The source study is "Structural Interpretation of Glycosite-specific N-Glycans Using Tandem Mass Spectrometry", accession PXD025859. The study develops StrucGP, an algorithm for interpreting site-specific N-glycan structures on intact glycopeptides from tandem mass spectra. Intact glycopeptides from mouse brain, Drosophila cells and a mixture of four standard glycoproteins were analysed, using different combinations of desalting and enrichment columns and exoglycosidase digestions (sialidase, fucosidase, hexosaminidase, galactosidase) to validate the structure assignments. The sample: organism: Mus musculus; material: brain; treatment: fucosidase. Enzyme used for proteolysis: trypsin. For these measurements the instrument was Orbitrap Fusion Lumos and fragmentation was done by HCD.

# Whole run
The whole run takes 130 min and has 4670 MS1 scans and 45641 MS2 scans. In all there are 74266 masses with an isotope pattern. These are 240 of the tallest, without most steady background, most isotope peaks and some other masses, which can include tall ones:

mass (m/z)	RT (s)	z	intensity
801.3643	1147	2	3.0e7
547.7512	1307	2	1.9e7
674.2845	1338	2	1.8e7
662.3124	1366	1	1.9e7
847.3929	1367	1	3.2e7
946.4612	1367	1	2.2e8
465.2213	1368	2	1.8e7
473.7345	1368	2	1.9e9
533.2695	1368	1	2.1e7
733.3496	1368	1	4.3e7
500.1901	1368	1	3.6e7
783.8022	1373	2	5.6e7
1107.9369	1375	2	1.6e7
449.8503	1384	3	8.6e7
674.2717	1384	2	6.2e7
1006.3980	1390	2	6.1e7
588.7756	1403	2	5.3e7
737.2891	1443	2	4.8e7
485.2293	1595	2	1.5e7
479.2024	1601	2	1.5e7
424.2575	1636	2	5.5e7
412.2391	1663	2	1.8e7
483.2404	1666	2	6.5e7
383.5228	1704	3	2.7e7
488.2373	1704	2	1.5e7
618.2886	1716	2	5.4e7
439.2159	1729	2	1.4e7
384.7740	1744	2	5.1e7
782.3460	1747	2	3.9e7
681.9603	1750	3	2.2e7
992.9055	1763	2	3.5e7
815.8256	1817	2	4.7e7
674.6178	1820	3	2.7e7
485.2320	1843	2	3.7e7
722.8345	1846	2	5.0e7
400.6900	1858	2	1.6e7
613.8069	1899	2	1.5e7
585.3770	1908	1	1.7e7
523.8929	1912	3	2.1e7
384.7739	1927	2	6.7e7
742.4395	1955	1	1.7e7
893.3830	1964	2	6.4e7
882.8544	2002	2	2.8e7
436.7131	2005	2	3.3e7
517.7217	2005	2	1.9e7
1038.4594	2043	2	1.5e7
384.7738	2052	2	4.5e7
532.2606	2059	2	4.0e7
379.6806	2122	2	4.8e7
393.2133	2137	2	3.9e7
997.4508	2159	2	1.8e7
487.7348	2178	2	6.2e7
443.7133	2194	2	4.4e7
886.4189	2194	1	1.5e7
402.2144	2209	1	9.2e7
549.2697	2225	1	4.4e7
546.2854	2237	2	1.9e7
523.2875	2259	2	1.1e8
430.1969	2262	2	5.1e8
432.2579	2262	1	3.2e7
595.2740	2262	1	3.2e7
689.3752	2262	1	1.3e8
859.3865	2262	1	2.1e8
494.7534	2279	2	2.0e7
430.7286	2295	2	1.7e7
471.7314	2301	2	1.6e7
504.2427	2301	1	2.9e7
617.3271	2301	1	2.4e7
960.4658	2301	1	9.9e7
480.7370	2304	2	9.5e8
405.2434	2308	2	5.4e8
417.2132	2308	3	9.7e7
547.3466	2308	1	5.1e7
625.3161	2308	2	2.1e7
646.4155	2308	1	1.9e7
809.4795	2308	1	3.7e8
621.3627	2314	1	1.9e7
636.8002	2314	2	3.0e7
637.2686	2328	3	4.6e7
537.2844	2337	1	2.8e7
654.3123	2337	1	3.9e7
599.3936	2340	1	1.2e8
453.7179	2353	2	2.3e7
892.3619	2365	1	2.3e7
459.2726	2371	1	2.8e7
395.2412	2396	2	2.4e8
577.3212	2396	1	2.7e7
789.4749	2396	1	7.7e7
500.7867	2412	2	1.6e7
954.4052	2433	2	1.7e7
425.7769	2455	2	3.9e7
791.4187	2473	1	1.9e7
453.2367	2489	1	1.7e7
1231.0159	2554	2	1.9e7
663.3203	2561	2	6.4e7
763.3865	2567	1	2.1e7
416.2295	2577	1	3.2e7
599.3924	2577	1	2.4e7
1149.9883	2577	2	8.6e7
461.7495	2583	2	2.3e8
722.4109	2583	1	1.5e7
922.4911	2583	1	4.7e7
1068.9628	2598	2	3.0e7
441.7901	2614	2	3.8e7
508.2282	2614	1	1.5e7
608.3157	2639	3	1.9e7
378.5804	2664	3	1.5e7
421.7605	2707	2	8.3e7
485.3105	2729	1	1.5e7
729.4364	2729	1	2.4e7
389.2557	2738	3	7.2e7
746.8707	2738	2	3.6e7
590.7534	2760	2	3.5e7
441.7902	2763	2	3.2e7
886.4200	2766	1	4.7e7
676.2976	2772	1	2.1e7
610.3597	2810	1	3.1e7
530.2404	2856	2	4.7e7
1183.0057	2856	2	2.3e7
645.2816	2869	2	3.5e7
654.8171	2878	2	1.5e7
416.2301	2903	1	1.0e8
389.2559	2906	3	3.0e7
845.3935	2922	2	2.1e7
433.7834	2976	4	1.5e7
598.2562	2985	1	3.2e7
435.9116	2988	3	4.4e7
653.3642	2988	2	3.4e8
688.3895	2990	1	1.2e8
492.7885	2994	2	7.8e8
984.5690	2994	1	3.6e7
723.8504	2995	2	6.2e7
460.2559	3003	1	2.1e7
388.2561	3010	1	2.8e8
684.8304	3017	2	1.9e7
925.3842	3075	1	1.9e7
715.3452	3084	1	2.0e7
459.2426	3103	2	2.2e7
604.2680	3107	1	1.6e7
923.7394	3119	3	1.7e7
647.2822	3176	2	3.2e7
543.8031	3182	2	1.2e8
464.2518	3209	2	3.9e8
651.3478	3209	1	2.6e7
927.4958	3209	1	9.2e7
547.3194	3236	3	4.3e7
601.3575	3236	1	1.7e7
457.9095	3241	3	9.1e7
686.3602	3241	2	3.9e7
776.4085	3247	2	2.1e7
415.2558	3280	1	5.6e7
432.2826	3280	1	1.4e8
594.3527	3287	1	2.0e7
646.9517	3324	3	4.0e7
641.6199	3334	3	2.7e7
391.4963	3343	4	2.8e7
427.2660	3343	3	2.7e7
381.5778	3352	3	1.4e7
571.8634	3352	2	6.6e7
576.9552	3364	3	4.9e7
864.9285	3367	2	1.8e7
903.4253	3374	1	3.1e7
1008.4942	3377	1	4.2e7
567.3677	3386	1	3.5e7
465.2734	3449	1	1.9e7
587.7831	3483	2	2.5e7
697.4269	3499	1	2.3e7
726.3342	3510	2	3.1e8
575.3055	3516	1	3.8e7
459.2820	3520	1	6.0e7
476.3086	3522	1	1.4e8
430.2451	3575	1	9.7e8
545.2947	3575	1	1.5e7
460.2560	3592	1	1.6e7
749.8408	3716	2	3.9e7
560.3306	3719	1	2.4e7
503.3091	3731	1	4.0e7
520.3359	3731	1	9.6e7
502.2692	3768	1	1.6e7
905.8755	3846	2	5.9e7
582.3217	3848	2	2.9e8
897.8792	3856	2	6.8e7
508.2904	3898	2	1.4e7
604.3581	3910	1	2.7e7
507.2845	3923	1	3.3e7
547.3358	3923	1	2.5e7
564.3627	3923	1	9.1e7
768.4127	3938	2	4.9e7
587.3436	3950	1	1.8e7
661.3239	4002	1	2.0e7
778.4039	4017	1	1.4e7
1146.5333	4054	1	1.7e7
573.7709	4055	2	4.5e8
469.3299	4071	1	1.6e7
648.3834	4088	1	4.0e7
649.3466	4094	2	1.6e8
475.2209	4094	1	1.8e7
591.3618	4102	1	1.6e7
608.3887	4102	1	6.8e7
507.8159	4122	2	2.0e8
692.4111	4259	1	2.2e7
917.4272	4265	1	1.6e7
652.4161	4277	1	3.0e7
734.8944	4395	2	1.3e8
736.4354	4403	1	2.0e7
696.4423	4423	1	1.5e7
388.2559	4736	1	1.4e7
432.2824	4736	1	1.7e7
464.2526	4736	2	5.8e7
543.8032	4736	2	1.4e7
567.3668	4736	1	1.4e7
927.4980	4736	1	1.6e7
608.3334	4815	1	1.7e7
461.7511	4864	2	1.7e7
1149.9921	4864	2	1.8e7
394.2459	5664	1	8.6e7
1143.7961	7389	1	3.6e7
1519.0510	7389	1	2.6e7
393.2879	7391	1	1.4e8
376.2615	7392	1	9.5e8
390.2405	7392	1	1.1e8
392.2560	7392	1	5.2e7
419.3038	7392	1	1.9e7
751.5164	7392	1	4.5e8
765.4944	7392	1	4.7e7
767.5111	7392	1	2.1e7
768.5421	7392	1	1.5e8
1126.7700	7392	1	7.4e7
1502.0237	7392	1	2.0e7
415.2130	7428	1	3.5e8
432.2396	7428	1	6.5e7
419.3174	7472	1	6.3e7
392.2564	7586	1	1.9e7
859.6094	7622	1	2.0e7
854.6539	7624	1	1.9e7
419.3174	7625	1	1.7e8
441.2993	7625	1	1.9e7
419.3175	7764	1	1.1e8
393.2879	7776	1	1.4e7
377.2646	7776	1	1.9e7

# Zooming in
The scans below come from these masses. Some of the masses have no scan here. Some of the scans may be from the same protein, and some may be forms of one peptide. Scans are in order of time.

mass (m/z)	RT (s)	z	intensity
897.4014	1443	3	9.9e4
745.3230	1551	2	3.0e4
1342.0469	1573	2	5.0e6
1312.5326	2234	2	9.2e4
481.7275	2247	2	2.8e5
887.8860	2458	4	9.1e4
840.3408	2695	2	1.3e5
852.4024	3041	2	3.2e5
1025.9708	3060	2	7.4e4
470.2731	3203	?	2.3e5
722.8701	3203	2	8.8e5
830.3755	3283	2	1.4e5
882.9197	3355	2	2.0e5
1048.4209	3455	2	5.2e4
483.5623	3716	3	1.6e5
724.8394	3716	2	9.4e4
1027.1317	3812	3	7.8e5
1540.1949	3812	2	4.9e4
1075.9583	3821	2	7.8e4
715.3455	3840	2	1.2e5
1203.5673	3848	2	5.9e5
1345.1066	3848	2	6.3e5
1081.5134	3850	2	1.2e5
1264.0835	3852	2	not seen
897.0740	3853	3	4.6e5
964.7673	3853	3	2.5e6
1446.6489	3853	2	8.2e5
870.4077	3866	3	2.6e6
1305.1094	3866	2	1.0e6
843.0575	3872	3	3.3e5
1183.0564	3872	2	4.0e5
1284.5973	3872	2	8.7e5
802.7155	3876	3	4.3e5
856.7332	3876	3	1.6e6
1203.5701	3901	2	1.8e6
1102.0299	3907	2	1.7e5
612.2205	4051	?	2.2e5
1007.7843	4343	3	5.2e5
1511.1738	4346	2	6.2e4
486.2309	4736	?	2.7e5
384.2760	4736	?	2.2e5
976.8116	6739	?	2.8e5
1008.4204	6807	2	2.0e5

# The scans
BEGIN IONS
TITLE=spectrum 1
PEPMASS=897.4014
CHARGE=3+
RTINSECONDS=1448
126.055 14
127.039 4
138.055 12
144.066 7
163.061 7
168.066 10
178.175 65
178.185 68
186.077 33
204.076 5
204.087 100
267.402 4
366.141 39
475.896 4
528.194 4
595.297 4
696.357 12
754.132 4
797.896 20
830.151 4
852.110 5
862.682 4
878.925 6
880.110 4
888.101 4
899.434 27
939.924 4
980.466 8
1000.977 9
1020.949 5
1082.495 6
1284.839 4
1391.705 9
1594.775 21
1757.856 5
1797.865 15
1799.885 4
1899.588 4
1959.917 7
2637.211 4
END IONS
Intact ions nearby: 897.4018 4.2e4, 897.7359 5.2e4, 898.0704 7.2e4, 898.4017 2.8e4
Labelled peaks: no assignments
Peptide: none found

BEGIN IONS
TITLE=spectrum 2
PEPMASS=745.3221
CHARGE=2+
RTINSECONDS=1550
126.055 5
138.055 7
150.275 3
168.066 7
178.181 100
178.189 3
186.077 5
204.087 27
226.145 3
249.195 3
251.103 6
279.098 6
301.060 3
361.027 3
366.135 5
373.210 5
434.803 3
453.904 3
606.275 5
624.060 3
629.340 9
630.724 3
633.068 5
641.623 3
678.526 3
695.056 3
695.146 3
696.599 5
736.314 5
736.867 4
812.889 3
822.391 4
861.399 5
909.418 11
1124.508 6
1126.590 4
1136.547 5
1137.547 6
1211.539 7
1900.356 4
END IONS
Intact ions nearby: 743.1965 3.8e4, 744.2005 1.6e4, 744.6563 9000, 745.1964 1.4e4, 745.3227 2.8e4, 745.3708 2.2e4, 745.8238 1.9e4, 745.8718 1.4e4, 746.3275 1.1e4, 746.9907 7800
Labelled peaks: 251.103 -> a2; 279.098 -> b2; 366.135 -> b3; 373.210 -> y3; 606.275 -> y12++; 736.314 -> p-H2O++; 822.391 -> y8; 909.418 -> y9; 1124.508 -> y11; 1211.539 -> y12
Peptide: DYSSQSSTSSSPEK, 0.90
From: 480-kDa ankyrinG (Ank3, W6PPR4)

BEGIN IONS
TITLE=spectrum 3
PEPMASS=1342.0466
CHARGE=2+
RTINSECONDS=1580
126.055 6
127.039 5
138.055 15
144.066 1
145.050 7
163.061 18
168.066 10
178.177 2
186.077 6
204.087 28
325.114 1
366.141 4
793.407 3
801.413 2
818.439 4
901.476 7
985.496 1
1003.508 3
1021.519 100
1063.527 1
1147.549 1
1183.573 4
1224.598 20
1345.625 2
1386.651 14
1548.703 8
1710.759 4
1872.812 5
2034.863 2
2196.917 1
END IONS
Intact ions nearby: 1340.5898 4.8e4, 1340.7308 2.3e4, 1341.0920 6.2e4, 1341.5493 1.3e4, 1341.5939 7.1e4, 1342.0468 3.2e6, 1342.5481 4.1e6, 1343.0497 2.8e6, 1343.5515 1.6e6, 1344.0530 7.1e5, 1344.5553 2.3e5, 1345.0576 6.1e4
Labelled peaks: no assignments
Peptide: unknown

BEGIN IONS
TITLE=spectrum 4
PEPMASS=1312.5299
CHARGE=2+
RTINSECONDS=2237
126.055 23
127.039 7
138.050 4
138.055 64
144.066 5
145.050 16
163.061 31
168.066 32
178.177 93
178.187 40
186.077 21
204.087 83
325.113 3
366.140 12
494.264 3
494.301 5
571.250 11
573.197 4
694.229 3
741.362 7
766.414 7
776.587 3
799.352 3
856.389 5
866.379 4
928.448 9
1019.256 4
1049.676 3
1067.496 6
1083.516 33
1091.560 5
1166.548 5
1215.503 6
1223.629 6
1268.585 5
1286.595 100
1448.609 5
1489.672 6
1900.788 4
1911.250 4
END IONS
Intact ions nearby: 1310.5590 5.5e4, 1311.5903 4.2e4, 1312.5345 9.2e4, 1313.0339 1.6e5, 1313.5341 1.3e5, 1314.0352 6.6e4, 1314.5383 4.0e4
Labelled peaks: 138.055 -> HexNAc fragment oxonium; 144.066 -> HexNAc fragment oxonium; 168.066 -> HexNAc-2H2O oxonium; 186.077 -> HexNAc-H2O oxonium; 204.087 -> HexNAc oxonium; 366.140 -> HexHexNAc oxonium; 494.301 -> y4; 573.197 -> b5-NH3; 741.362 -> y6; 856.389 -> y7; 866.379 -> b7; 1083.516 -> Y0; 1286.595 -> Y1; 1489.672 -> Y2
Peptide: LN[+1540.5285]DSC[+57.0215]IYAK, 0.90
From: Anoctamin-3 (Ano3, A2AHL1)

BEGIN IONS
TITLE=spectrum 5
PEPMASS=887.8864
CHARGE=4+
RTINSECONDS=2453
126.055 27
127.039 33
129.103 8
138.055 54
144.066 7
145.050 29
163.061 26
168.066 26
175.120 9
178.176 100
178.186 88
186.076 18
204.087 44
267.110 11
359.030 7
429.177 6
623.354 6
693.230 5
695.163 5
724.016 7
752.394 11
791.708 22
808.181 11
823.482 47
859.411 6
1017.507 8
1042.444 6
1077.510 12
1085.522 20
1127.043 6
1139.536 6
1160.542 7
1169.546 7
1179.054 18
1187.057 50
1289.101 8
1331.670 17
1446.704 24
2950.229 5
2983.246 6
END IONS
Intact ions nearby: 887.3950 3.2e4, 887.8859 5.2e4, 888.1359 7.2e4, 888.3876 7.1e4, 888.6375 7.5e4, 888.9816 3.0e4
Labelled peaks: 138.055 -> HexNAc fragment oxonium; 144.066 -> HexNAc fragment oxonium; 168.066 -> HexNAc-2H2O oxonium; 175.120 -> y1; 186.076 -> HexNAc-H2O oxonium; 204.087 -> HexNAc oxonium; 267.110 -> b2; 623.354 -> y5; 724.016 -> Y0+++; 752.394 -> y6; 791.708 -> Y1+++; 859.411 -> Y2+++; 1017.507 -> y8; 1085.522 -> Y0++; 1187.057 -> Y1++; 1331.670 -> y11; 1446.704 -> y12
Peptide: HEN[+1378.4757]NTKDNSIQHEFSLTR, 0.90
From: Thy-1 membrane glycoprotein (Thy1, P01831)

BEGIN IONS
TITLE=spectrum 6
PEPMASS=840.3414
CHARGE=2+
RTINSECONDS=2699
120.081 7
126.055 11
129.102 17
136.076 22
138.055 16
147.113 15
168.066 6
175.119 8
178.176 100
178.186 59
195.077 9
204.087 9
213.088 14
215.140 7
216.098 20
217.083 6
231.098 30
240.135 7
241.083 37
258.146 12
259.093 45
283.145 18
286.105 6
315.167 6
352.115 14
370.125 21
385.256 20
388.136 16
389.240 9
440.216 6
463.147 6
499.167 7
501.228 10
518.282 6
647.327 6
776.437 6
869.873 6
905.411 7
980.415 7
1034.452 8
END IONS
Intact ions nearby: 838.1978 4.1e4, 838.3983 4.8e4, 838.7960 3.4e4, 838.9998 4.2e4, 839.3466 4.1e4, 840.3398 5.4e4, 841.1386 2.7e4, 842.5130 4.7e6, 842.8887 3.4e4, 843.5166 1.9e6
Labelled peaks: 129.102 -> y1-H2O; 147.113 -> y1; 231.098 -> a2; 241.083 -> b2-H2O; 258.146 -> y2-H2O; 259.093 -> b2; 370.125 -> b3-H2O; 388.136 -> b3; 389.240 -> y3; 499.167 -> b4-H2O; 518.282 -> y4; 647.327 -> y5; 905.411 -> y7; 1034.452 -> y8
Peptide: EEEEEEEEEELEK, 0.99
From: 1-phosphatidylinositol 4,5-bisphosphate phosphodiesterase delta-4 (Plcd4, Q8K3R3)

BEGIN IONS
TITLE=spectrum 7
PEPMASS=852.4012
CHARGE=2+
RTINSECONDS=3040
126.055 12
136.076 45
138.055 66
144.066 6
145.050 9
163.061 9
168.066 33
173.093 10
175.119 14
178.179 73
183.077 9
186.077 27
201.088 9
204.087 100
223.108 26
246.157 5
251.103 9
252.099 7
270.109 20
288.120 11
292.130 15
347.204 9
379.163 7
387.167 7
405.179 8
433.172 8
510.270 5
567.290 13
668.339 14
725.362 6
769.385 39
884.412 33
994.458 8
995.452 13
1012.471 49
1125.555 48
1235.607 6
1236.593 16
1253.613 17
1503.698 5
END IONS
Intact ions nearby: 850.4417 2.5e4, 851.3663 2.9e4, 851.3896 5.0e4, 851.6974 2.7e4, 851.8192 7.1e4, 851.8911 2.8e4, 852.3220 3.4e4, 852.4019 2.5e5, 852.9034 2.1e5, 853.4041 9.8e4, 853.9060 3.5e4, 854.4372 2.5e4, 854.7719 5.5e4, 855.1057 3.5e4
Labelled peaks: 136.076 -> imm(Y); 173.093 -> a2; 175.119 -> y1; 183.077 -> b2-H2O; 201.088 -> b2; 223.108 -> SY-CO internal; 246.157 -> y2; 251.103 -> SY internal; 270.109 -> b3-H2O; 288.120 -> b3; 292.130 -> YQ internal; 347.204 -> y3; 379.163 -> SYQ internal; 433.172 -> b4-H2O; 510.270 -> y4; 567.290 -> y5; 668.339 -> y6; 769.385 -> y7; 884.412 -> y8; 994.458 -> y9-H2O; 995.452 -> y9-NH3; 1012.471 -> y9; 1125.555 -> y10; 1235.607 -> y11-H2O; 1236.593 -> y11-NH3; 1253.613 -> y11; 1503.698 -> y13
Peptide: EASYQLQDTTGYTAR, 0.99
From: IQ motif and SEC7 domain-containing protein 2 (Iqsec2, Q5DU25)

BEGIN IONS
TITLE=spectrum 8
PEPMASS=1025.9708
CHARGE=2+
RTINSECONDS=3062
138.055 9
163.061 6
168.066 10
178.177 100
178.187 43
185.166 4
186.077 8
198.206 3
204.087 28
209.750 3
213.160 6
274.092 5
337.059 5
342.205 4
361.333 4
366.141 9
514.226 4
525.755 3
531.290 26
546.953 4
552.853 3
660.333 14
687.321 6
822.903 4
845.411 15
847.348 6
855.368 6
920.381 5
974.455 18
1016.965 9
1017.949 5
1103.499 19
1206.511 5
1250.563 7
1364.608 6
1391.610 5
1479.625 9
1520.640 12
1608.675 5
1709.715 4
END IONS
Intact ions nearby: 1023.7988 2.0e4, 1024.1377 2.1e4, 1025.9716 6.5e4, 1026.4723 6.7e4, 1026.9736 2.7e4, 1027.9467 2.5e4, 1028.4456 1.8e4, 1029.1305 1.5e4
Labelled peaks: 185.166 -> a2; 213.160 -> b2; 342.205 -> b3; 531.290 -> y5; 660.333 -> y6; 687.321 -> b6; 845.411 -> y8; 855.368 -> y15++; 974.455 -> y9; 1016.965 -> p-H2O++; 1103.499 -> y10; 1206.511 -> b10; 1250.563 -> y11; 1364.608 -> y12; 1391.610 -> b12; 1479.625 -> y13; 1520.640 -> b13; 1608.675 -> y14; 1709.715 -> y15
Peptide: VLETEN[+0.9840]NFEEGQEPSATR, 0.99
From: Microtubule-actin cross-linking factor 1, isoforms 1/2/3/4 (Macf1, Q9QXZ0)

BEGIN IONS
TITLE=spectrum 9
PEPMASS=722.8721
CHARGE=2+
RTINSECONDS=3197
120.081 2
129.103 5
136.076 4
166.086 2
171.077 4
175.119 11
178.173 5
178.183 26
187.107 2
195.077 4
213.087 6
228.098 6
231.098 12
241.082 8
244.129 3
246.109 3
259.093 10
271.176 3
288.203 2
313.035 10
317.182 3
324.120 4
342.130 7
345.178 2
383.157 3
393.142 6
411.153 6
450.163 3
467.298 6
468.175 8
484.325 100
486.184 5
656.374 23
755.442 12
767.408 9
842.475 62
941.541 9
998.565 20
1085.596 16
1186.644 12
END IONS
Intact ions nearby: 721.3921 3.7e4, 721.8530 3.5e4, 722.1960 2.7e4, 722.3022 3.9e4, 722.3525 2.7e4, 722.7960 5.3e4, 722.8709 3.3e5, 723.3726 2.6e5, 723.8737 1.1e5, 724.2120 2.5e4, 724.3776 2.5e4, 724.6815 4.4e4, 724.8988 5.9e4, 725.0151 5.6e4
Labelled peaks: 175.119 -> y1; 187.107 -> VS internal; 213.087 -> DP internal; 228.098 -> TSG-H2O internal; 231.098 -> a2; 241.082 -> b2-H2O; 244.129 -> SGV internal; 246.109 -> TSG internal; 259.093 -> b2; 271.176 -> y2-NH3; 288.203 -> y2; 342.130 -> b3-H2O; 345.178 -> TSGV internal; 467.298 -> y4-NH3; 484.325 -> y4; 486.184 -> b5-H2O; 656.374 -> y6; 755.442 -> y7; 842.475 -> y8; 941.541 -> y9; 998.565 -> y10; 1085.596 -> y11; 1186.644 -> y12
Peptide: EETSGVSVGDPVLR, 0.99
From: V-type proton ATPase catalytic subunit A (Atp6v1a, P50516)

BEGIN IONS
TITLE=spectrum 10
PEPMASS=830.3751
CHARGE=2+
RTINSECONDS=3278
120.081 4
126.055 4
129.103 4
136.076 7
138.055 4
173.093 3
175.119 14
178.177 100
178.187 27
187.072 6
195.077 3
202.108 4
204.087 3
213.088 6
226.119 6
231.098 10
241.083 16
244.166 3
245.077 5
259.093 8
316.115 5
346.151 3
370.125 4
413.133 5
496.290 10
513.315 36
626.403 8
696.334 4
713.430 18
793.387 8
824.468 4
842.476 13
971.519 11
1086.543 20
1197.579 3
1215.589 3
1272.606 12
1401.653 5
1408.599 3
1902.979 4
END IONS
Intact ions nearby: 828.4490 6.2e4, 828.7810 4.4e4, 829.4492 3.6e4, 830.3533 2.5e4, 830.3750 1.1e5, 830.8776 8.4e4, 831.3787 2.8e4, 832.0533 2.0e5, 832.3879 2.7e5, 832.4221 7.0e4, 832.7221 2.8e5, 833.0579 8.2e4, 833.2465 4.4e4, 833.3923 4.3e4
Labelled peaks: 175.119 -> y1; 187.072 -> EG internal; 226.119 -> PQ internal; 231.098 -> a2; 241.083 -> b2-H2O; 245.077 -> ED internal; 259.093 -> b2; 316.115 -> EEG internal; 370.125 -> b3-H2O; 496.290 -> y4-NH3; 513.315 -> y4; 626.403 -> y5; 713.430 -> y6; 824.468 -> y7-H2O; 842.476 -> y7; 971.519 -> y8; 1086.543 -> y9; 1197.579 -> y10-H2O; 1215.589 -> y10; 1272.606 -> y11; 1401.653 -> y12
Peptide: EEEGEDEESLPQLR, 0.99
From: Junctophilin-4 (Jph4, Q80WT0)

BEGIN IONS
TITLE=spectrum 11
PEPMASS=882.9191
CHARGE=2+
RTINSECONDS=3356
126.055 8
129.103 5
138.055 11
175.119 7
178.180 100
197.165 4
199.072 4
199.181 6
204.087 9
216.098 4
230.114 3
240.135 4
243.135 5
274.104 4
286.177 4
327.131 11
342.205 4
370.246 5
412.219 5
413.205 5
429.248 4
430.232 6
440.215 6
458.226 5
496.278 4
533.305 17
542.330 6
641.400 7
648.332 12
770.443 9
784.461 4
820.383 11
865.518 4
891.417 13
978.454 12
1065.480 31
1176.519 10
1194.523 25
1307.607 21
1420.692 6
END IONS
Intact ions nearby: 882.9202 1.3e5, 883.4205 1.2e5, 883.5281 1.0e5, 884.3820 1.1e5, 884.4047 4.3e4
Labelled peaks: 175.119 -> y1; 216.098 -> b3; 243.135 -> EL internal; 274.104 -> GSE internal; 327.131 -> b4-H2O; 430.232 -> a5; 440.215 -> b5-H2O; 458.226 -> b5; 533.305 -> y5; 648.332 -> y6; 820.383 -> y8; 891.417 -> y9; 978.454 -> y10; 1065.480 -> y11; 1176.519 -> y12-H2O; 1194.523 -> y12; 1307.607 -> y13; 1420.692 -> y14
Peptide: AGSELLESSAGDDASSLR, 0.99
From: Microtubule-actin cross-linking factor 1, isoforms 1/2/3/4 (Macf1, Q9QXZ0)

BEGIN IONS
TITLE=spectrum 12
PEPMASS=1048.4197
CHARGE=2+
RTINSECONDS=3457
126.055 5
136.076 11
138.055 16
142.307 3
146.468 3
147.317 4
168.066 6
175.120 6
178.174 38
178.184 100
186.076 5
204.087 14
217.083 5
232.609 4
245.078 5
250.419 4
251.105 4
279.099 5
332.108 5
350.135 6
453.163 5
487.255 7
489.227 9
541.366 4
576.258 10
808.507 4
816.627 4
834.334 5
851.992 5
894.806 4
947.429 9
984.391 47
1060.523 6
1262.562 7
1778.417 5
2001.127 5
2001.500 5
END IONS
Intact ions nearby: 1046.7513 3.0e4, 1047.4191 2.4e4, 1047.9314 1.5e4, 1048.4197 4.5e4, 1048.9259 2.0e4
Labelled peaks: 175.120 -> y1; 217.083 -> a2; 245.078 -> b2; 489.227 -> y4; 576.258 -> y5; 947.429 -> y8; 1060.523 -> y9; 1262.562 -> y11
Peptide: EDESEDESDILEESPC[+57.0215]GR, 0.90
From: Nuclear receptor-binding protein 2 (Nrbp2, Q91V36)

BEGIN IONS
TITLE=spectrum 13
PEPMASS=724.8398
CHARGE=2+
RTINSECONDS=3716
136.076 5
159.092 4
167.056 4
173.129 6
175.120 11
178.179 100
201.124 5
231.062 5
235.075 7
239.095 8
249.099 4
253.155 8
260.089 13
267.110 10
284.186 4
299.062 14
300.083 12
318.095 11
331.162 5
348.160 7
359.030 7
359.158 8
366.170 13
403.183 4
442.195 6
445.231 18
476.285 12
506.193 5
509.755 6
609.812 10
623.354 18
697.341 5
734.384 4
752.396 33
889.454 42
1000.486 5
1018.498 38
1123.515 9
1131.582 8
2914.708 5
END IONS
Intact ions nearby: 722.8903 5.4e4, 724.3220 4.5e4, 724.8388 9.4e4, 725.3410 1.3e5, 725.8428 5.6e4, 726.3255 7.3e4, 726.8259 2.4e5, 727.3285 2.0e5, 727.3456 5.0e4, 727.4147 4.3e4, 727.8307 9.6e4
Labelled peaks: 173.129 -> SI-CO internal; 175.120 -> y1; 201.124 -> SI internal; 231.062 -> b2; 267.110 -> Q[+0.9840]H internal; 300.083 -> b3-H2O; 318.095 -> b3; 445.231 -> y7++; 476.285 -> y4; 509.755 -> y8++; 609.812 -> y10++; 623.354 -> y5; 734.384 -> y6-H2O; 752.396 -> y6; 889.454 -> y7; 1000.486 -> y8-H2O; 1018.498 -> y8; 1131.582 -> y9
Peptide: DN[+0.9840]SIQ[+0.9840]HEFSLTR, 0.98
From: Thy-1 membrane glycoprotein (Thy1, P01831)

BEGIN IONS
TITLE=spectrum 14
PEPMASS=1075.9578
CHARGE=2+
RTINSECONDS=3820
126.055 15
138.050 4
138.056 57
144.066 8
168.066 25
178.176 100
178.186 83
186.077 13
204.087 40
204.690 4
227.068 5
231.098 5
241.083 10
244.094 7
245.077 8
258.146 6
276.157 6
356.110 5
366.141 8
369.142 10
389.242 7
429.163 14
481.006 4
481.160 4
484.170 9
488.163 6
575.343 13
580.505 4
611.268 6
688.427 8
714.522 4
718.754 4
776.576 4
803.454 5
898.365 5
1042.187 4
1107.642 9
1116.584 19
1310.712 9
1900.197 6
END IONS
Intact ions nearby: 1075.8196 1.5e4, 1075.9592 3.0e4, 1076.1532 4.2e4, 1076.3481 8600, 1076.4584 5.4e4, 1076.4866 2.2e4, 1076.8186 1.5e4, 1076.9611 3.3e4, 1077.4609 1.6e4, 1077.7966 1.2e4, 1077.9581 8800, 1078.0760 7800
Labelled peaks: 231.098 -> a2; 241.083 -> b2-H2O; 258.146 -> y2-H2O; 276.157 -> y2; 369.142 -> b3-H2O; 389.242 -> y3; 484.170 -> b4-H2O; 575.343 -> y5; 688.427 -> y6; 803.454 -> y7; 1116.584 -> y10
Peptide: EEQDEDEC[+57.0215]PSEDLSVLEK, 0.90
From: G patch domain-containing protein 11 (Gpatch11, Q3UFS4)

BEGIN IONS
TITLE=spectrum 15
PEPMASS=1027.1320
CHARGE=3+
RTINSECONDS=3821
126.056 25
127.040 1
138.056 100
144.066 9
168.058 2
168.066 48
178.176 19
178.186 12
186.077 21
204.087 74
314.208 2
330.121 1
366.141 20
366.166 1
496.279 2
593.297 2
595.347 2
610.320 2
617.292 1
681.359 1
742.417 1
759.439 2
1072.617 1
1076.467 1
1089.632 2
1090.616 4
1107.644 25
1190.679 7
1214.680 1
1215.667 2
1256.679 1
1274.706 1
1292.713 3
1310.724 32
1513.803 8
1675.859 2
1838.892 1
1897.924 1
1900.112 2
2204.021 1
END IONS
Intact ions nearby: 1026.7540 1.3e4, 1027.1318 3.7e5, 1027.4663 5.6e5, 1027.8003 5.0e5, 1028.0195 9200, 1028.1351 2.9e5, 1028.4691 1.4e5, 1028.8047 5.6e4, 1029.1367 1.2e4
Labelled peaks: 138.056 -> HexNAc fragment oxonium; 144.066 -> HexNAc fragment oxonium; 168.066 -> HexNAc-2H2O oxonium; 186.077 -> HexNAc-H2O oxonium; 204.087 -> HexNAc oxonium; 314.208 -> b3; 366.141 -> HexHexNAc oxonium; 496.279 -> y4; 593.297 -> y5-NH3; 595.347 -> b6-NH3; 610.320 -> y5; 681.359 -> y6; 742.417 -> b7-NH3; 759.439 -> b7; 1107.644 -> Y0; 1310.724 -> Y1; 1513.803 -> Y2; 1675.859 -> Y3
Peptide: VLTLANFTTK with an N-glycan of about 1972 Da, composition not settled, 0.90
From: Thy-1 membrane glycoprotein (Thy1, P01831)

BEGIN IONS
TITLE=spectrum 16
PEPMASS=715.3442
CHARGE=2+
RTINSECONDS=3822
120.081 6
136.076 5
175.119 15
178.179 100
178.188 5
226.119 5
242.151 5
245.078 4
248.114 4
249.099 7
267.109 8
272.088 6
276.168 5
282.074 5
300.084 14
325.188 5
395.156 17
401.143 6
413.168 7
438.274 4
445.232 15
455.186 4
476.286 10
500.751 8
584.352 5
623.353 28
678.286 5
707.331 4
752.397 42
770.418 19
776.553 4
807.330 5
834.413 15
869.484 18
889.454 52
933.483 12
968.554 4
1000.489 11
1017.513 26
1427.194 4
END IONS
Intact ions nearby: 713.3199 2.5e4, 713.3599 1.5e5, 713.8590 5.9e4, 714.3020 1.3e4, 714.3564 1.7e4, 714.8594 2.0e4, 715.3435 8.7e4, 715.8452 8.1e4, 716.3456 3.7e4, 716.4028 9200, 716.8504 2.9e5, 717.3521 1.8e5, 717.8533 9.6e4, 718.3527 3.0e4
Compared with scan 13, the neutral mass is about 18.99 Da lighter. Recurring here: that scan's y1, y4, y5, y6, y7 and y7++.
Labelled peaks: 120.081 -> imm(F); 175.119 -> y1; 242.151 -> IQ internal; 249.099 -> HE-H2O internal; 267.109 -> HE internal; 272.088 -> a3; 276.168 -> y2; 282.074 -> b3-H2O; 300.084 -> b3; 395.156 -> b4-H2O; 413.168 -> b4; 445.232 -> y7++; 476.286 -> y4; 500.751 -> y8-NH3++; 623.353 -> y5; 678.286 -> b6; 752.397 -> y6; 807.330 -> b7; 889.454 -> y7; 1000.489 -> y8-NH3; 1017.513 -> y8
Peptide: DN[-17.0265]SIQHEFSLTR, 0.70
From: Thy-1 membrane glycoprotein (Thy1, P01831), if the peptide is right

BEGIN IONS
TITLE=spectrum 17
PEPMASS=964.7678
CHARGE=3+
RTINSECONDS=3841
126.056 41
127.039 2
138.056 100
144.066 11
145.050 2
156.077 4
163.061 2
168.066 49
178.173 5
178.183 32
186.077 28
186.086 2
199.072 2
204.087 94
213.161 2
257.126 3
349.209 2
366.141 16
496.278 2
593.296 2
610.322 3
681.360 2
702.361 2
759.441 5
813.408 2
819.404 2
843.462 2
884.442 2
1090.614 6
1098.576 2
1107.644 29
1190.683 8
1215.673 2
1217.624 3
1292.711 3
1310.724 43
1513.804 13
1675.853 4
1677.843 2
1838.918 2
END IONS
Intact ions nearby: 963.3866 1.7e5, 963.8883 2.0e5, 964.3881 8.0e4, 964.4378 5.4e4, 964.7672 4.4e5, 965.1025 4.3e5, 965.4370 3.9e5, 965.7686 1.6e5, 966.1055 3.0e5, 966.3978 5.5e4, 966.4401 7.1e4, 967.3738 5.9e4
Labelled peaks: 138.056 -> HexNAc fragment oxonium; 144.066 -> HexNAc fragment oxonium; 168.066 -> HexNAc-2H2O oxonium; 186.077 -> HexNAc-H2O oxonium; 186.086 -> AN internal; 204.087 -> HexNAc oxonium; 213.161 -> b2; 349.209 -> y3; 366.141 -> HexHexNAc oxonium; 496.278 -> y4; 593.296 -> y5-NH3; 610.322 -> y5; 681.360 -> y6; 759.441 -> b7; 843.462 -> b8-NH3; 1107.644 -> Y0; 1310.724 -> Y1; 1513.804 -> Y2; 1675.853 -> Y3
Peptide: VLTLAN[+1784.6344]FTTK, 0.90
From: Thy-1 membrane glycoprotein (Thy1, P01831)

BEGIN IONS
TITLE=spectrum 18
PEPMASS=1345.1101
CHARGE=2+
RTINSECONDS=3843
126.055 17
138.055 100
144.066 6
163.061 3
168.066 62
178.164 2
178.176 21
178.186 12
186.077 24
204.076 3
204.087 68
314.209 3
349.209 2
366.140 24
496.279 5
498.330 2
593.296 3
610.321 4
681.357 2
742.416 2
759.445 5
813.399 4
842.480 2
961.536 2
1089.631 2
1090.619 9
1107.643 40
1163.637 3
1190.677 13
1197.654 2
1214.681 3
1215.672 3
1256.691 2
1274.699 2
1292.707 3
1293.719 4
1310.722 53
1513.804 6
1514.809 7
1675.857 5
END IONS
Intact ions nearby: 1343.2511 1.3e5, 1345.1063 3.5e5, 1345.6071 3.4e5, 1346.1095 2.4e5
Labelled peaks: 138.055 -> HexNAc fragment oxonium; 144.066 -> HexNAc fragment oxonium; 168.066 -> HexNAc-2H2O oxonium; 186.077 -> HexNAc-H2O oxonium; 204.087 -> HexNAc oxonium; 314.209 -> b3; 349.209 -> y3; 366.140 -> HexHexNAc oxonium; 496.279 -> y4; 498.330 -> b5; 593.296 -> y5-NH3; 610.321 -> y5; 681.357 -> y6; 742.416 -> b7-NH3; 759.445 -> b7; 842.480 -> b8-H2O; 961.536 -> b9; 1107.643 -> Y0; 1310.722 -> Y1; 1513.804 -> Y2; 1514.809 -> Y2 M+1; 1675.857 -> Y3
Peptide: VLTLAN[+1581.5551]FTTK, 0.90
From: Thy-1 membrane glycoprotein (Thy1, P01831)

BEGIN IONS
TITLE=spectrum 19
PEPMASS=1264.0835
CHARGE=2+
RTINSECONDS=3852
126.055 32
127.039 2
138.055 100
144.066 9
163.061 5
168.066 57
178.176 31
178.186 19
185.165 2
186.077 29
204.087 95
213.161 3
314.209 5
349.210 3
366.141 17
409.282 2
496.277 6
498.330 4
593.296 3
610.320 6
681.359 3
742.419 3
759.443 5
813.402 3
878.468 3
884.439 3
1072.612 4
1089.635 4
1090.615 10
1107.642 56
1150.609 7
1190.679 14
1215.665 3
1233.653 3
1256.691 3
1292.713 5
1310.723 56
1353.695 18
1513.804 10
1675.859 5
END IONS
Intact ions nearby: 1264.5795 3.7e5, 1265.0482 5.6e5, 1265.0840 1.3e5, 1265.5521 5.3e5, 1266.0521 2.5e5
Labelled peaks: 138.055 -> HexNAc fragment oxonium; 144.066 -> HexNAc fragment oxonium; 168.066 -> HexNAc-2H2O oxonium; 185.165 -> a2; 186.077 -> HexNAc-H2O oxonium; 204.087 -> HexNAc oxonium; 213.161 -> b2; 314.209 -> b3; 349.210 -> y3; 366.141 -> HexHexNAc oxonium; 409.282 -> b4-H2O; 496.277 -> y4; 498.330 -> b5; 593.296 -> y5-NH3; 610.320 -> y5; 681.359 -> y6; 742.419 -> b7-NH3; 759.443 -> b7; 878.468 -> y8-NH3; 1107.642 -> Y0; 1310.723 -> Y1; 1513.804 -> Y2; 1675.859 -> Y3
Peptide: VLTLAN[+1419.5022]FTTK, 0.90
From: Thy-1 membrane glycoprotein (Thy1, P01831)

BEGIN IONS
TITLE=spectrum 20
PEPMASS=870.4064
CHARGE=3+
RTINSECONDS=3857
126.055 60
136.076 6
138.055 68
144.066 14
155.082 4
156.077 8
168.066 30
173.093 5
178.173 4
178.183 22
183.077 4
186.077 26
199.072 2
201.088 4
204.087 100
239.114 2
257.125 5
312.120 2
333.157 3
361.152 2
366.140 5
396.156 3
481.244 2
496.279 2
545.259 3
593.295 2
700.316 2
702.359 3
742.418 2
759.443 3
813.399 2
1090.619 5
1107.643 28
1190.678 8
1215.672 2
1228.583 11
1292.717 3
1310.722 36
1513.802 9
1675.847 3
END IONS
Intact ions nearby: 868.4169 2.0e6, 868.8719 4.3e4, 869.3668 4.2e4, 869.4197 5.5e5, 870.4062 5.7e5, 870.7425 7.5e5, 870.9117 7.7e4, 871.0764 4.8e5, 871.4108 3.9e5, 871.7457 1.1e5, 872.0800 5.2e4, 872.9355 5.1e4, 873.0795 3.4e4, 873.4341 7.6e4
Labelled peaks: 138.055 -> HexNAc fragment oxonium; 144.066 -> HexNAc fragment oxonium; 168.066 -> HexNAc-2H2O oxonium; 186.077 -> HexNAc-H2O oxonium; 204.087 -> HexNAc oxonium; 333.157 -> ANF internal; 366.140 -> HexHexNAc oxonium; 496.279 -> y4; 593.295 -> y5-NH3; 742.418 -> b7-NH3; 759.443 -> b7; 1107.643 -> Y0; 1310.722 -> Y1; 1513.802 -> Y2; 1675.847 -> Y3
Peptide: VLTLAN[+1501.5553]FTTK, 0.90
From: Thy-1 membrane glycoprotein (Thy1, P01831)

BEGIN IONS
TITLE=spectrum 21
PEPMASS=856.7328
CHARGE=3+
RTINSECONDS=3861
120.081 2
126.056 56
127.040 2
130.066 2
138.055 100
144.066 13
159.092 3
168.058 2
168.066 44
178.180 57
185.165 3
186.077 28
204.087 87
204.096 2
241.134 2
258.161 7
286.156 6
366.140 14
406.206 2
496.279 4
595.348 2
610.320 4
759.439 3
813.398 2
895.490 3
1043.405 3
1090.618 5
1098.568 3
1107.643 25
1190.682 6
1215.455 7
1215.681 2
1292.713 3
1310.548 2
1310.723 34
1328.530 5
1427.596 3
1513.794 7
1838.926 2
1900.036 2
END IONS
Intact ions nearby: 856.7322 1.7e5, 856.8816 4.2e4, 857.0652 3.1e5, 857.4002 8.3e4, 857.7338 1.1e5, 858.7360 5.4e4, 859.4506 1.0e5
Labelled peaks: 120.081 -> imm(F); 138.055 -> HexNAc fragment oxonium; 144.066 -> HexNAc fragment oxonium; 168.066 -> HexNAc-2H2O oxonium; 185.165 -> a2; 186.077 -> HexNAc-H2O oxonium; 204.087 -> HexNAc oxonium; 366.140 -> HexHexNAc oxonium; 496.279 -> y4; 595.348 -> b6-NH3; 610.320 -> y5; 759.439 -> b7; 895.490 -> y8; 1107.643 -> Y0; 1310.723 -> Y1; 1513.794 -> Y2
Peptide: VLTLAN[+1460.5288]FTTK, 0.90
From: Thy-1 membrane glycoprotein (Thy1, P01831)

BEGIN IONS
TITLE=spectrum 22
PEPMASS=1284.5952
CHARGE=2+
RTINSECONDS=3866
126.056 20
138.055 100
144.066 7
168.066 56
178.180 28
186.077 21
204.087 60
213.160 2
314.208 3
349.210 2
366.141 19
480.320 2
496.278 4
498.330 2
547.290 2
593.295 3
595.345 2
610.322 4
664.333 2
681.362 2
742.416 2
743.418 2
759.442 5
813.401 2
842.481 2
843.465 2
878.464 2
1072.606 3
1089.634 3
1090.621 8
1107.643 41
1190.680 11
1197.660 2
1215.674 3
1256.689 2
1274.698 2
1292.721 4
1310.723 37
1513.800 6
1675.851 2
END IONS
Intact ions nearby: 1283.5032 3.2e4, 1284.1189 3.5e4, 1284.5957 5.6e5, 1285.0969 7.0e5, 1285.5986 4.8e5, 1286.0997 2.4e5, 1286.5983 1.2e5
Labelled peaks: 138.055 -> HexNAc fragment oxonium; 144.066 -> HexNAc fragment oxonium; 168.066 -> HexNAc-2H2O oxonium; 186.077 -> HexNAc-H2O oxonium; 204.087 -> HexNAc oxonium; 213.160 -> b2; 314.208 -> b3; 349.210 -> y3; 366.141 -> HexHexNAc oxonium; 480.320 -> b5-H2O; 496.278 -> y4; 498.330 -> b5; 593.295 -> y5-NH3; 595.345 -> b6-NH3; 610.322 -> y5; 664.333 -> y6-NH3; 681.362 -> y6; 742.416 -> b7-NH3; 759.442 -> b7; 842.481 -> b8-H2O; 843.465 -> b8-NH3; 878.464 -> y8-NH3; 1107.643 -> Y0; 1310.723 -> Y1; 1513.800 -> Y2; 1675.851 -> Y3
Peptide: VLTLAN[+1460.5288]FTTK, 0.90
From: Thy-1 membrane glycoprotein (Thy1, P01831)

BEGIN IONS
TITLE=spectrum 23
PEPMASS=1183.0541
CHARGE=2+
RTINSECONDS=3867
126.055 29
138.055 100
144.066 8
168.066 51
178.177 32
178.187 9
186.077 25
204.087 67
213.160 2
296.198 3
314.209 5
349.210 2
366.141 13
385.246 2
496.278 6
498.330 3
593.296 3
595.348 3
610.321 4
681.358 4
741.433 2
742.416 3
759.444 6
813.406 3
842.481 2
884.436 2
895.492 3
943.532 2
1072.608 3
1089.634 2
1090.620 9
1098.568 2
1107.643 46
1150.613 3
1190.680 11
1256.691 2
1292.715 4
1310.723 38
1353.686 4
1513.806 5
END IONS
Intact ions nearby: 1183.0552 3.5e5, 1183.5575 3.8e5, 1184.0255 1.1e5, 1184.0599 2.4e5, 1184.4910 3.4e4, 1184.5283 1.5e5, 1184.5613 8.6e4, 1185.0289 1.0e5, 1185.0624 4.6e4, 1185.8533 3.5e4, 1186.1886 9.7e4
Labelled peaks: 138.055 -> HexNAc fragment oxonium; 144.066 -> HexNAc fragment oxonium; 168.066 -> HexNAc-2H2O oxonium; 186.077 -> HexNAc-H2O oxonium; 204.087 -> HexNAc oxonium; 213.160 -> b2; 296.198 -> b3-H2O; 314.209 -> b3; 349.210 -> y3; 366.141 -> HexHexNAc oxonium; 496.278 -> y4; 498.330 -> b5; 593.296 -> y5-NH3; 595.348 -> b6-NH3; 610.321 -> y5; 681.358 -> y6; 741.433 -> b7-H2O; 742.416 -> b7-NH3; 759.444 -> b7; 842.481 -> b8-H2O; 895.492 -> y8; 943.532 -> b9-H2O; 1107.643 -> Y0; 1310.723 -> Y1; 1513.806 -> Y2
Peptide: VLTLAN[+1257.4494]FTTK, 0.90
From: Thy-1 membrane glycoprotein (Thy1, P01831)

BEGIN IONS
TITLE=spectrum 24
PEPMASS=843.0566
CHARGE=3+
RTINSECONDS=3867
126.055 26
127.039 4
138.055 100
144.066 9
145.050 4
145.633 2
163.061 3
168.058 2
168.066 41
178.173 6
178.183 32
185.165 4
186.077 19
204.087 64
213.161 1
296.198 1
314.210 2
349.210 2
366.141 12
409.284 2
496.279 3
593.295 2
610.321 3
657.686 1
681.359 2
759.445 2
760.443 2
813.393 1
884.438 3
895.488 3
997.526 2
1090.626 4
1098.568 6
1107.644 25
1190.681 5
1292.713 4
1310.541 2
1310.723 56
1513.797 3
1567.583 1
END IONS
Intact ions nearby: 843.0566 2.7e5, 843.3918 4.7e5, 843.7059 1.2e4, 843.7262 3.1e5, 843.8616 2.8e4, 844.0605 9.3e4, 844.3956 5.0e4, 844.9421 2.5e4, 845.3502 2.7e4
Labelled peaks: 138.055 -> HexNAc fragment oxonium; 144.066 -> HexNAc fragment oxonium; 168.066 -> HexNAc-2H2O oxonium; 185.165 -> a2; 186.077 -> HexNAc-H2O oxonium; 204.087 -> HexNAc oxonium; 213.161 -> b2; 296.198 -> b3-H2O; 314.210 -> b3; 349.210 -> y3; 366.141 -> HexHexNAc oxonium; 409.284 -> b4-H2O; 496.279 -> y4; 593.295 -> y5-NH3; 610.321 -> y5; 681.359 -> y6; 759.445 -> b7; 895.488 -> y8; 1107.644 -> Y0; 1310.723 -> Y1; 1513.797 -> Y2
Peptide: VLTLAN[+1419.5022]FTTK, 0.90
From: Thy-1 membrane glycoprotein (Thy1, P01831)

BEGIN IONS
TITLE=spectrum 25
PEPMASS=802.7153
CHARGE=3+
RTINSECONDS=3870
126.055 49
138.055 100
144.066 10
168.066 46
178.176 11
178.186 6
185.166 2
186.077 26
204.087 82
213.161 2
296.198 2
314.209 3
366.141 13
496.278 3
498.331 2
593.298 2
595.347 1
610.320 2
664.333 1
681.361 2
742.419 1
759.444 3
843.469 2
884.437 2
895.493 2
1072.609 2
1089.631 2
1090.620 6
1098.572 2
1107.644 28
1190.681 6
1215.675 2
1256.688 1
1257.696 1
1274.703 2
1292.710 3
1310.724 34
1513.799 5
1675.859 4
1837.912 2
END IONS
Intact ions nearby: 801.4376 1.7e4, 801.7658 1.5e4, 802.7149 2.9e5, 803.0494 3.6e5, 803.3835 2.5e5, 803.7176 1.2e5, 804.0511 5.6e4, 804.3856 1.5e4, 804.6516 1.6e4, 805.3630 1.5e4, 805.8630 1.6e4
Labelled peaks: 138.055 -> HexNAc fragment oxonium; 144.066 -> HexNAc fragment oxonium; 168.066 -> HexNAc-2H2O oxonium; 185.166 -> a2; 186.077 -> HexNAc-H2O oxonium; 204.087 -> HexNAc oxonium; 213.161 -> b2; 296.198 -> b3-H2O; 314.209 -> b3; 366.141 -> HexHexNAc oxonium; 496.278 -> y4; 498.331 -> b5; 593.298 -> y5-NH3; 595.347 -> b6-NH3; 610.320 -> y5; 664.333 -> y6-NH3; 681.361 -> y6; 742.419 -> b7-NH3; 759.444 -> b7; 843.469 -> b8-NH3; 895.493 -> y8; 1107.644 -> Y0; 1310.724 -> Y1; 1513.799 -> Y2; 1675.859 -> Y3; 1837.912 -> Y4
Peptide: VLTLAN[+1298.4760]FTTK, 0.90
From: Thy-1 membrane glycoprotein (Thy1, P01831)

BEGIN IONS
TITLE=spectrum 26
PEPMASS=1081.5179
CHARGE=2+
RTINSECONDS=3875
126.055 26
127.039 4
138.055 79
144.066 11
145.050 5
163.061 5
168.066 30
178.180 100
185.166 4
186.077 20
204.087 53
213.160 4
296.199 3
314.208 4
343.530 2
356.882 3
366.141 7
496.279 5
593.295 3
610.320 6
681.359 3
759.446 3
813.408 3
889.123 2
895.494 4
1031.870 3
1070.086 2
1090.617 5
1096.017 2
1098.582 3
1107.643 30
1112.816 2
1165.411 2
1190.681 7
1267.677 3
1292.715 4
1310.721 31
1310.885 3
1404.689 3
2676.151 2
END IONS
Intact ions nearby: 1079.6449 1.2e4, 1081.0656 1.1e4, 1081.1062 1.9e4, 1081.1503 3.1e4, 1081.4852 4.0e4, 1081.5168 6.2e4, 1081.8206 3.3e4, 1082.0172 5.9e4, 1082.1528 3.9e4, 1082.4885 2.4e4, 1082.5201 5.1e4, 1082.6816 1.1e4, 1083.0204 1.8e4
Labelled peaks: 138.055 -> HexNAc fragment oxonium; 144.066 -> HexNAc fragment oxonium; 168.066 -> HexNAc-2H2O oxonium; 185.166 -> a2; 186.077 -> HexNAc-H2O oxonium; 204.087 -> HexNAc oxonium; 213.160 -> b2; 296.199 -> b3-H2O; 314.208 -> b3; 366.141 -> HexHexNAc oxonium; 496.279 -> y4; 593.295 -> y5-NH3; 610.320 -> y5; 681.359 -> y6; 759.446 -> b7; 895.494 -> y8; 1107.643 -> Y0; 1310.721 -> Y1
Peptide: VLTLANFTTK, glycosylated (about 1054 Da of glycan, composition uncertain), 0.90
From: Thy-1 membrane glycoprotein (Thy1, P01831)

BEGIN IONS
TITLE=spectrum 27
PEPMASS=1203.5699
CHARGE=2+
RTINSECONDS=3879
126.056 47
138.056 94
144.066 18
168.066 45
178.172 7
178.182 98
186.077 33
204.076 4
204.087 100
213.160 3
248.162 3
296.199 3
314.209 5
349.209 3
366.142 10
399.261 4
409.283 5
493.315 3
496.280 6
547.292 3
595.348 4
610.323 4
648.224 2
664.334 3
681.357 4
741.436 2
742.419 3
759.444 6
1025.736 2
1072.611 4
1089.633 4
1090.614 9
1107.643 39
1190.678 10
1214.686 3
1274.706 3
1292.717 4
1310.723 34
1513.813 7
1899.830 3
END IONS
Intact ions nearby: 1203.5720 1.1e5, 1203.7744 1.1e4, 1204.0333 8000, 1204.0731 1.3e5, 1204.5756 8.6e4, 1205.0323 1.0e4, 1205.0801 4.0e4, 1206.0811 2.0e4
Labelled peaks: 138.056 -> HexNAc fragment oxonium; 144.066 -> HexNAc fragment oxonium; 168.066 -> HexNAc-2H2O oxonium; 186.077 -> HexNAc-H2O oxonium; 204.087 -> HexNAc oxonium; 213.160 -> b2; 248.162 -> y2; 296.199 -> b3-H2O; 314.209 -> b3; 349.209 -> y3; 366.142 -> HexHexNAc oxonium; 399.261 -> LTLA internal; 409.283 -> b4-H2O; 496.280 -> y4; 595.348 -> b6-NH3; 610.323 -> y5; 664.334 -> y6-NH3; 681.357 -> y6; 741.436 -> b7-H2O; 742.419 -> b7-NH3; 759.444 -> b7; 1107.643 -> Y0; 1310.723 -> Y1; 1513.813 -> Y2
Peptide: VLTLAN[+1298.4760]FTTK, 0.90
From: Thy-1 membrane glycoprotein (Thy1, P01831)

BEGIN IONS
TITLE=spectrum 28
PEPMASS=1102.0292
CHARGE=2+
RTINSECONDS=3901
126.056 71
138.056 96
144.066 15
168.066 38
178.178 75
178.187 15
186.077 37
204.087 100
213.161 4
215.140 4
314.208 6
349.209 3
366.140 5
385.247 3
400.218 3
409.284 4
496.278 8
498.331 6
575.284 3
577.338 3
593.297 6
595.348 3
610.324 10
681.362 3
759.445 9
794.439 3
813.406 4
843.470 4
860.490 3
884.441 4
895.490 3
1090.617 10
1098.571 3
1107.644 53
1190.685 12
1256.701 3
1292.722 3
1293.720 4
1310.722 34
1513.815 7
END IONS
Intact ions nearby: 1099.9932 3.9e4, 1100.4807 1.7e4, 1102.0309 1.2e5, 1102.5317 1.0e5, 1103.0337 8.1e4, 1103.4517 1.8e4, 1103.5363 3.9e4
Labelled peaks: 138.056 -> HexNAc fragment oxonium; 144.066 -> HexNAc fragment oxonium; 168.066 -> HexNAc-2H2O oxonium; 186.077 -> HexNAc-H2O oxonium; 204.087 -> HexNAc oxonium; 213.161 -> b2; 215.140 -> LT internal; 314.208 -> b3; 349.209 -> y3; 366.140 -> HexHexNAc oxonium; 400.218 -> TLAN internal; 409.284 -> b4-H2O; 496.278 -> y4; 498.331 -> b5; 593.297 -> y5-NH3; 595.348 -> b6-NH3; 610.324 -> y5; 681.362 -> y6; 759.445 -> b7; 794.439 -> y7; 843.470 -> b8-NH3; 860.490 -> b8; 895.490 -> y8; 1107.644 -> Y0; 1310.722 -> Y1; 1513.815 -> Y2
Peptide: VLTLAN[+1095.3966]FTTK, 0.90
From: Thy-1 membrane glycoprotein (Thy1, P01831)

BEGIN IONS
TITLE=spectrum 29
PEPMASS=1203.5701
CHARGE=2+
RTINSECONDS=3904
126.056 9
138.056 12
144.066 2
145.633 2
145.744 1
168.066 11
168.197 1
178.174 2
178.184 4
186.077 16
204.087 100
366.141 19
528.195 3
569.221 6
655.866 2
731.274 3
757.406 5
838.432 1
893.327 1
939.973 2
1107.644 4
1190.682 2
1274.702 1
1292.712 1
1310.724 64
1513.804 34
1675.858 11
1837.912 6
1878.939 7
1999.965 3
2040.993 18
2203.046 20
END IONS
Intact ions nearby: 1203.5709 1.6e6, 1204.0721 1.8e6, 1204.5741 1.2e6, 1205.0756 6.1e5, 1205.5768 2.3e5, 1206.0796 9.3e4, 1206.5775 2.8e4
Labelled peaks: no assignments
Peptide: no peptide assigned

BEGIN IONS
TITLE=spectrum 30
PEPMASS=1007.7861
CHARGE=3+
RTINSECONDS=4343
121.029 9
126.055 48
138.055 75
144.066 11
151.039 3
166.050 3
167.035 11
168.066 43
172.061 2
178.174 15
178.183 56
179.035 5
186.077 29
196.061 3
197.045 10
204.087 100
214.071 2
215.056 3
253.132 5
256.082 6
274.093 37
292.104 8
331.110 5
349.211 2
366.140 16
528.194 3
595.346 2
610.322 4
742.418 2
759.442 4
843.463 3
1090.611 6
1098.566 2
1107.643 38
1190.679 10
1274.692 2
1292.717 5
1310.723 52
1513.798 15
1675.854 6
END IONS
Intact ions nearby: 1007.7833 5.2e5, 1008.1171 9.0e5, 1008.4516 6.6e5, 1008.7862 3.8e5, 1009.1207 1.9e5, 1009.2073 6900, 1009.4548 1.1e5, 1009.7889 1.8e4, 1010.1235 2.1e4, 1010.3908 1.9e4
Labelled peaks: 138.055 -> HexNAc fragment oxonium; 144.066 -> HexNAc fragment oxonium; 168.066 -> HexNAc-2H2O oxonium; 186.077 -> HexNAc-H2O oxonium; 204.087 -> HexNAc oxonium; 274.093 -> NeuAc-H2O oxonium; 292.104 -> NeuAc oxonium; 349.211 -> y3; 366.140 -> HexHexNAc oxonium; 528.194 -> Hex2HexNAc oxonium; 595.346 -> b6-NH3; 610.322 -> y5; 742.418 -> b7-NH3; 759.442 -> b7; 843.463 -> b8-NH3; 1107.643 -> Y0; 1310.723 -> Y1; 1513.798 -> Y2; 1675.854 -> Y3
Peptide: VLTLANFTTK carrying about 1914 Da of N-glycan of unsettled composition, 0.90
From: Thy-1 membrane glycoprotein (Thy1, P01831)

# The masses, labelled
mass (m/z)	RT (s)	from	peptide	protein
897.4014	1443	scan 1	unknown	-
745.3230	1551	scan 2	DYSSQSSTSSSPEK	Ank3
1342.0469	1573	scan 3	unknown	-
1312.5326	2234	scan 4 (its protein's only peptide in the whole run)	LN[+1540.5285]DSC[+57.0215]IYAK	Ano3 (rests on one peptide)
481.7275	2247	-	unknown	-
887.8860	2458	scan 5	HEN[+1378.4757]NTKDNSIQHEFSLTR	Thy1
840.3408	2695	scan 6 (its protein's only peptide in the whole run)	EEEEEEEEEELEK	Plcd4 (rests on one peptide)
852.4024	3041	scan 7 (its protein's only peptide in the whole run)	EASYQLQDTTGYTAR	Iqsec2 (rests on one peptide)
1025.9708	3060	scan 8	VLETEN[+0.9840]NFEEGQEPSATR	Macf1
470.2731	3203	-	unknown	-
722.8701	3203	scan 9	EETSGVSVGDPVLR	Atp6v1a
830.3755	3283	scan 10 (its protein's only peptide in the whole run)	EEEGEDEESLPQLR	Jph4 (rests on one peptide)
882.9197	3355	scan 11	AGSELLESSAGDDASSLR	Macf1
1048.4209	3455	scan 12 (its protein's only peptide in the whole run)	EDESEDESDILEESPC[+57.0215]GR	Nrbp2 (rests on one peptide)
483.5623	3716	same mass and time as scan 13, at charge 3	DN[+0.9840]SIQ[+0.9840]HEFSLTR	Thy1
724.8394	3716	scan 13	DN[+0.9840]SIQ[+0.9840]HEFSLTR	Thy1
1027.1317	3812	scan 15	VLTLANFTTK, glycosylated (about 1972 Da of glycan, composition uncertain)	Thy1
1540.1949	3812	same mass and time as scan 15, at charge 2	VLTLANFTTK, glycosylated (about 1972 Da of glycan, composition uncertain)	Thy1
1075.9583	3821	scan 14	EEQDEDEC[+57.0215]PSEDLSVLEK	Gpatch11
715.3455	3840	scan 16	DN[-17.0265]SIQHEFSLTR (uncertain)	Thy1, if the peptide is right
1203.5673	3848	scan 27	VLTLAN[+1298.4760]FTTK	Thy1
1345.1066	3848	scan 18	VLTLAN[+1581.5551]FTTK	Thy1
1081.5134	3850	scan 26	VLTLANFTTK plus an N-glycan near 1054 Da; its composition is open	Thy1
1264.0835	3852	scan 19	VLTLAN[+1419.5022]FTTK	Thy1
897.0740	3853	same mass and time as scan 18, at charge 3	VLTLAN[+1581.5551]FTTK	Thy1
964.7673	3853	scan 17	VLTLAN[+1784.6344]FTTK	Thy1
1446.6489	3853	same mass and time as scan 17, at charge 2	VLTLAN[+1784.6344]FTTK	Thy1
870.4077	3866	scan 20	VLTLAN[+1501.5553]FTTK	Thy1
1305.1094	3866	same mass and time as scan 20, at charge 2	VLTLAN[+1501.5553]FTTK	Thy1
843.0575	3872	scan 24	VLTLAN[+1419.5022]FTTK	Thy1
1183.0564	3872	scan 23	VLTLAN[+1257.4494]FTTK	Thy1
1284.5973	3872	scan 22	VLTLAN[+1460.5288]FTTK	Thy1
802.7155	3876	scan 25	VLTLAN[+1298.4760]FTTK	Thy1
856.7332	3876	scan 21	VLTLAN[+1460.5288]FTTK	Thy1
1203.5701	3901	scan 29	unknown	-
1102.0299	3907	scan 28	VLTLAN[+1095.3966]FTTK	Thy1
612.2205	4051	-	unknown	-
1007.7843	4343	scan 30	VLTLANFTTK, glycosylated (about 1914 Da of glycan, composition uncertain)	Thy1
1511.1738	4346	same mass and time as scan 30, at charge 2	VLTLANFTTK, glycosylated (about 1914 Da of glycan, composition uncertain)	Thy1
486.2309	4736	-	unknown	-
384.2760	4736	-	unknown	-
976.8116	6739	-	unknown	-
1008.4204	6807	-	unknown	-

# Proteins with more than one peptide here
- Scans 5, 13, 15, 17, 18, 19, 20, 21, 22, 23, 24, 25, 26, 27, 28 and 30: 3 peptides of Thy-1 membrane glycoprotein (Thy1, P01831). These scans cover residues 40-57 and 89-98 of its 162 residues. Scan 16 may belong here too.
- Scans 8 and 11: 2 peptides of Microtubule-actin cross-linking factor 1, isoforms 1/2/3/4 (Macf1, Q9QXZ0). These scans cover residues 3911-3928 and 6242-6259 of its 7354 residues.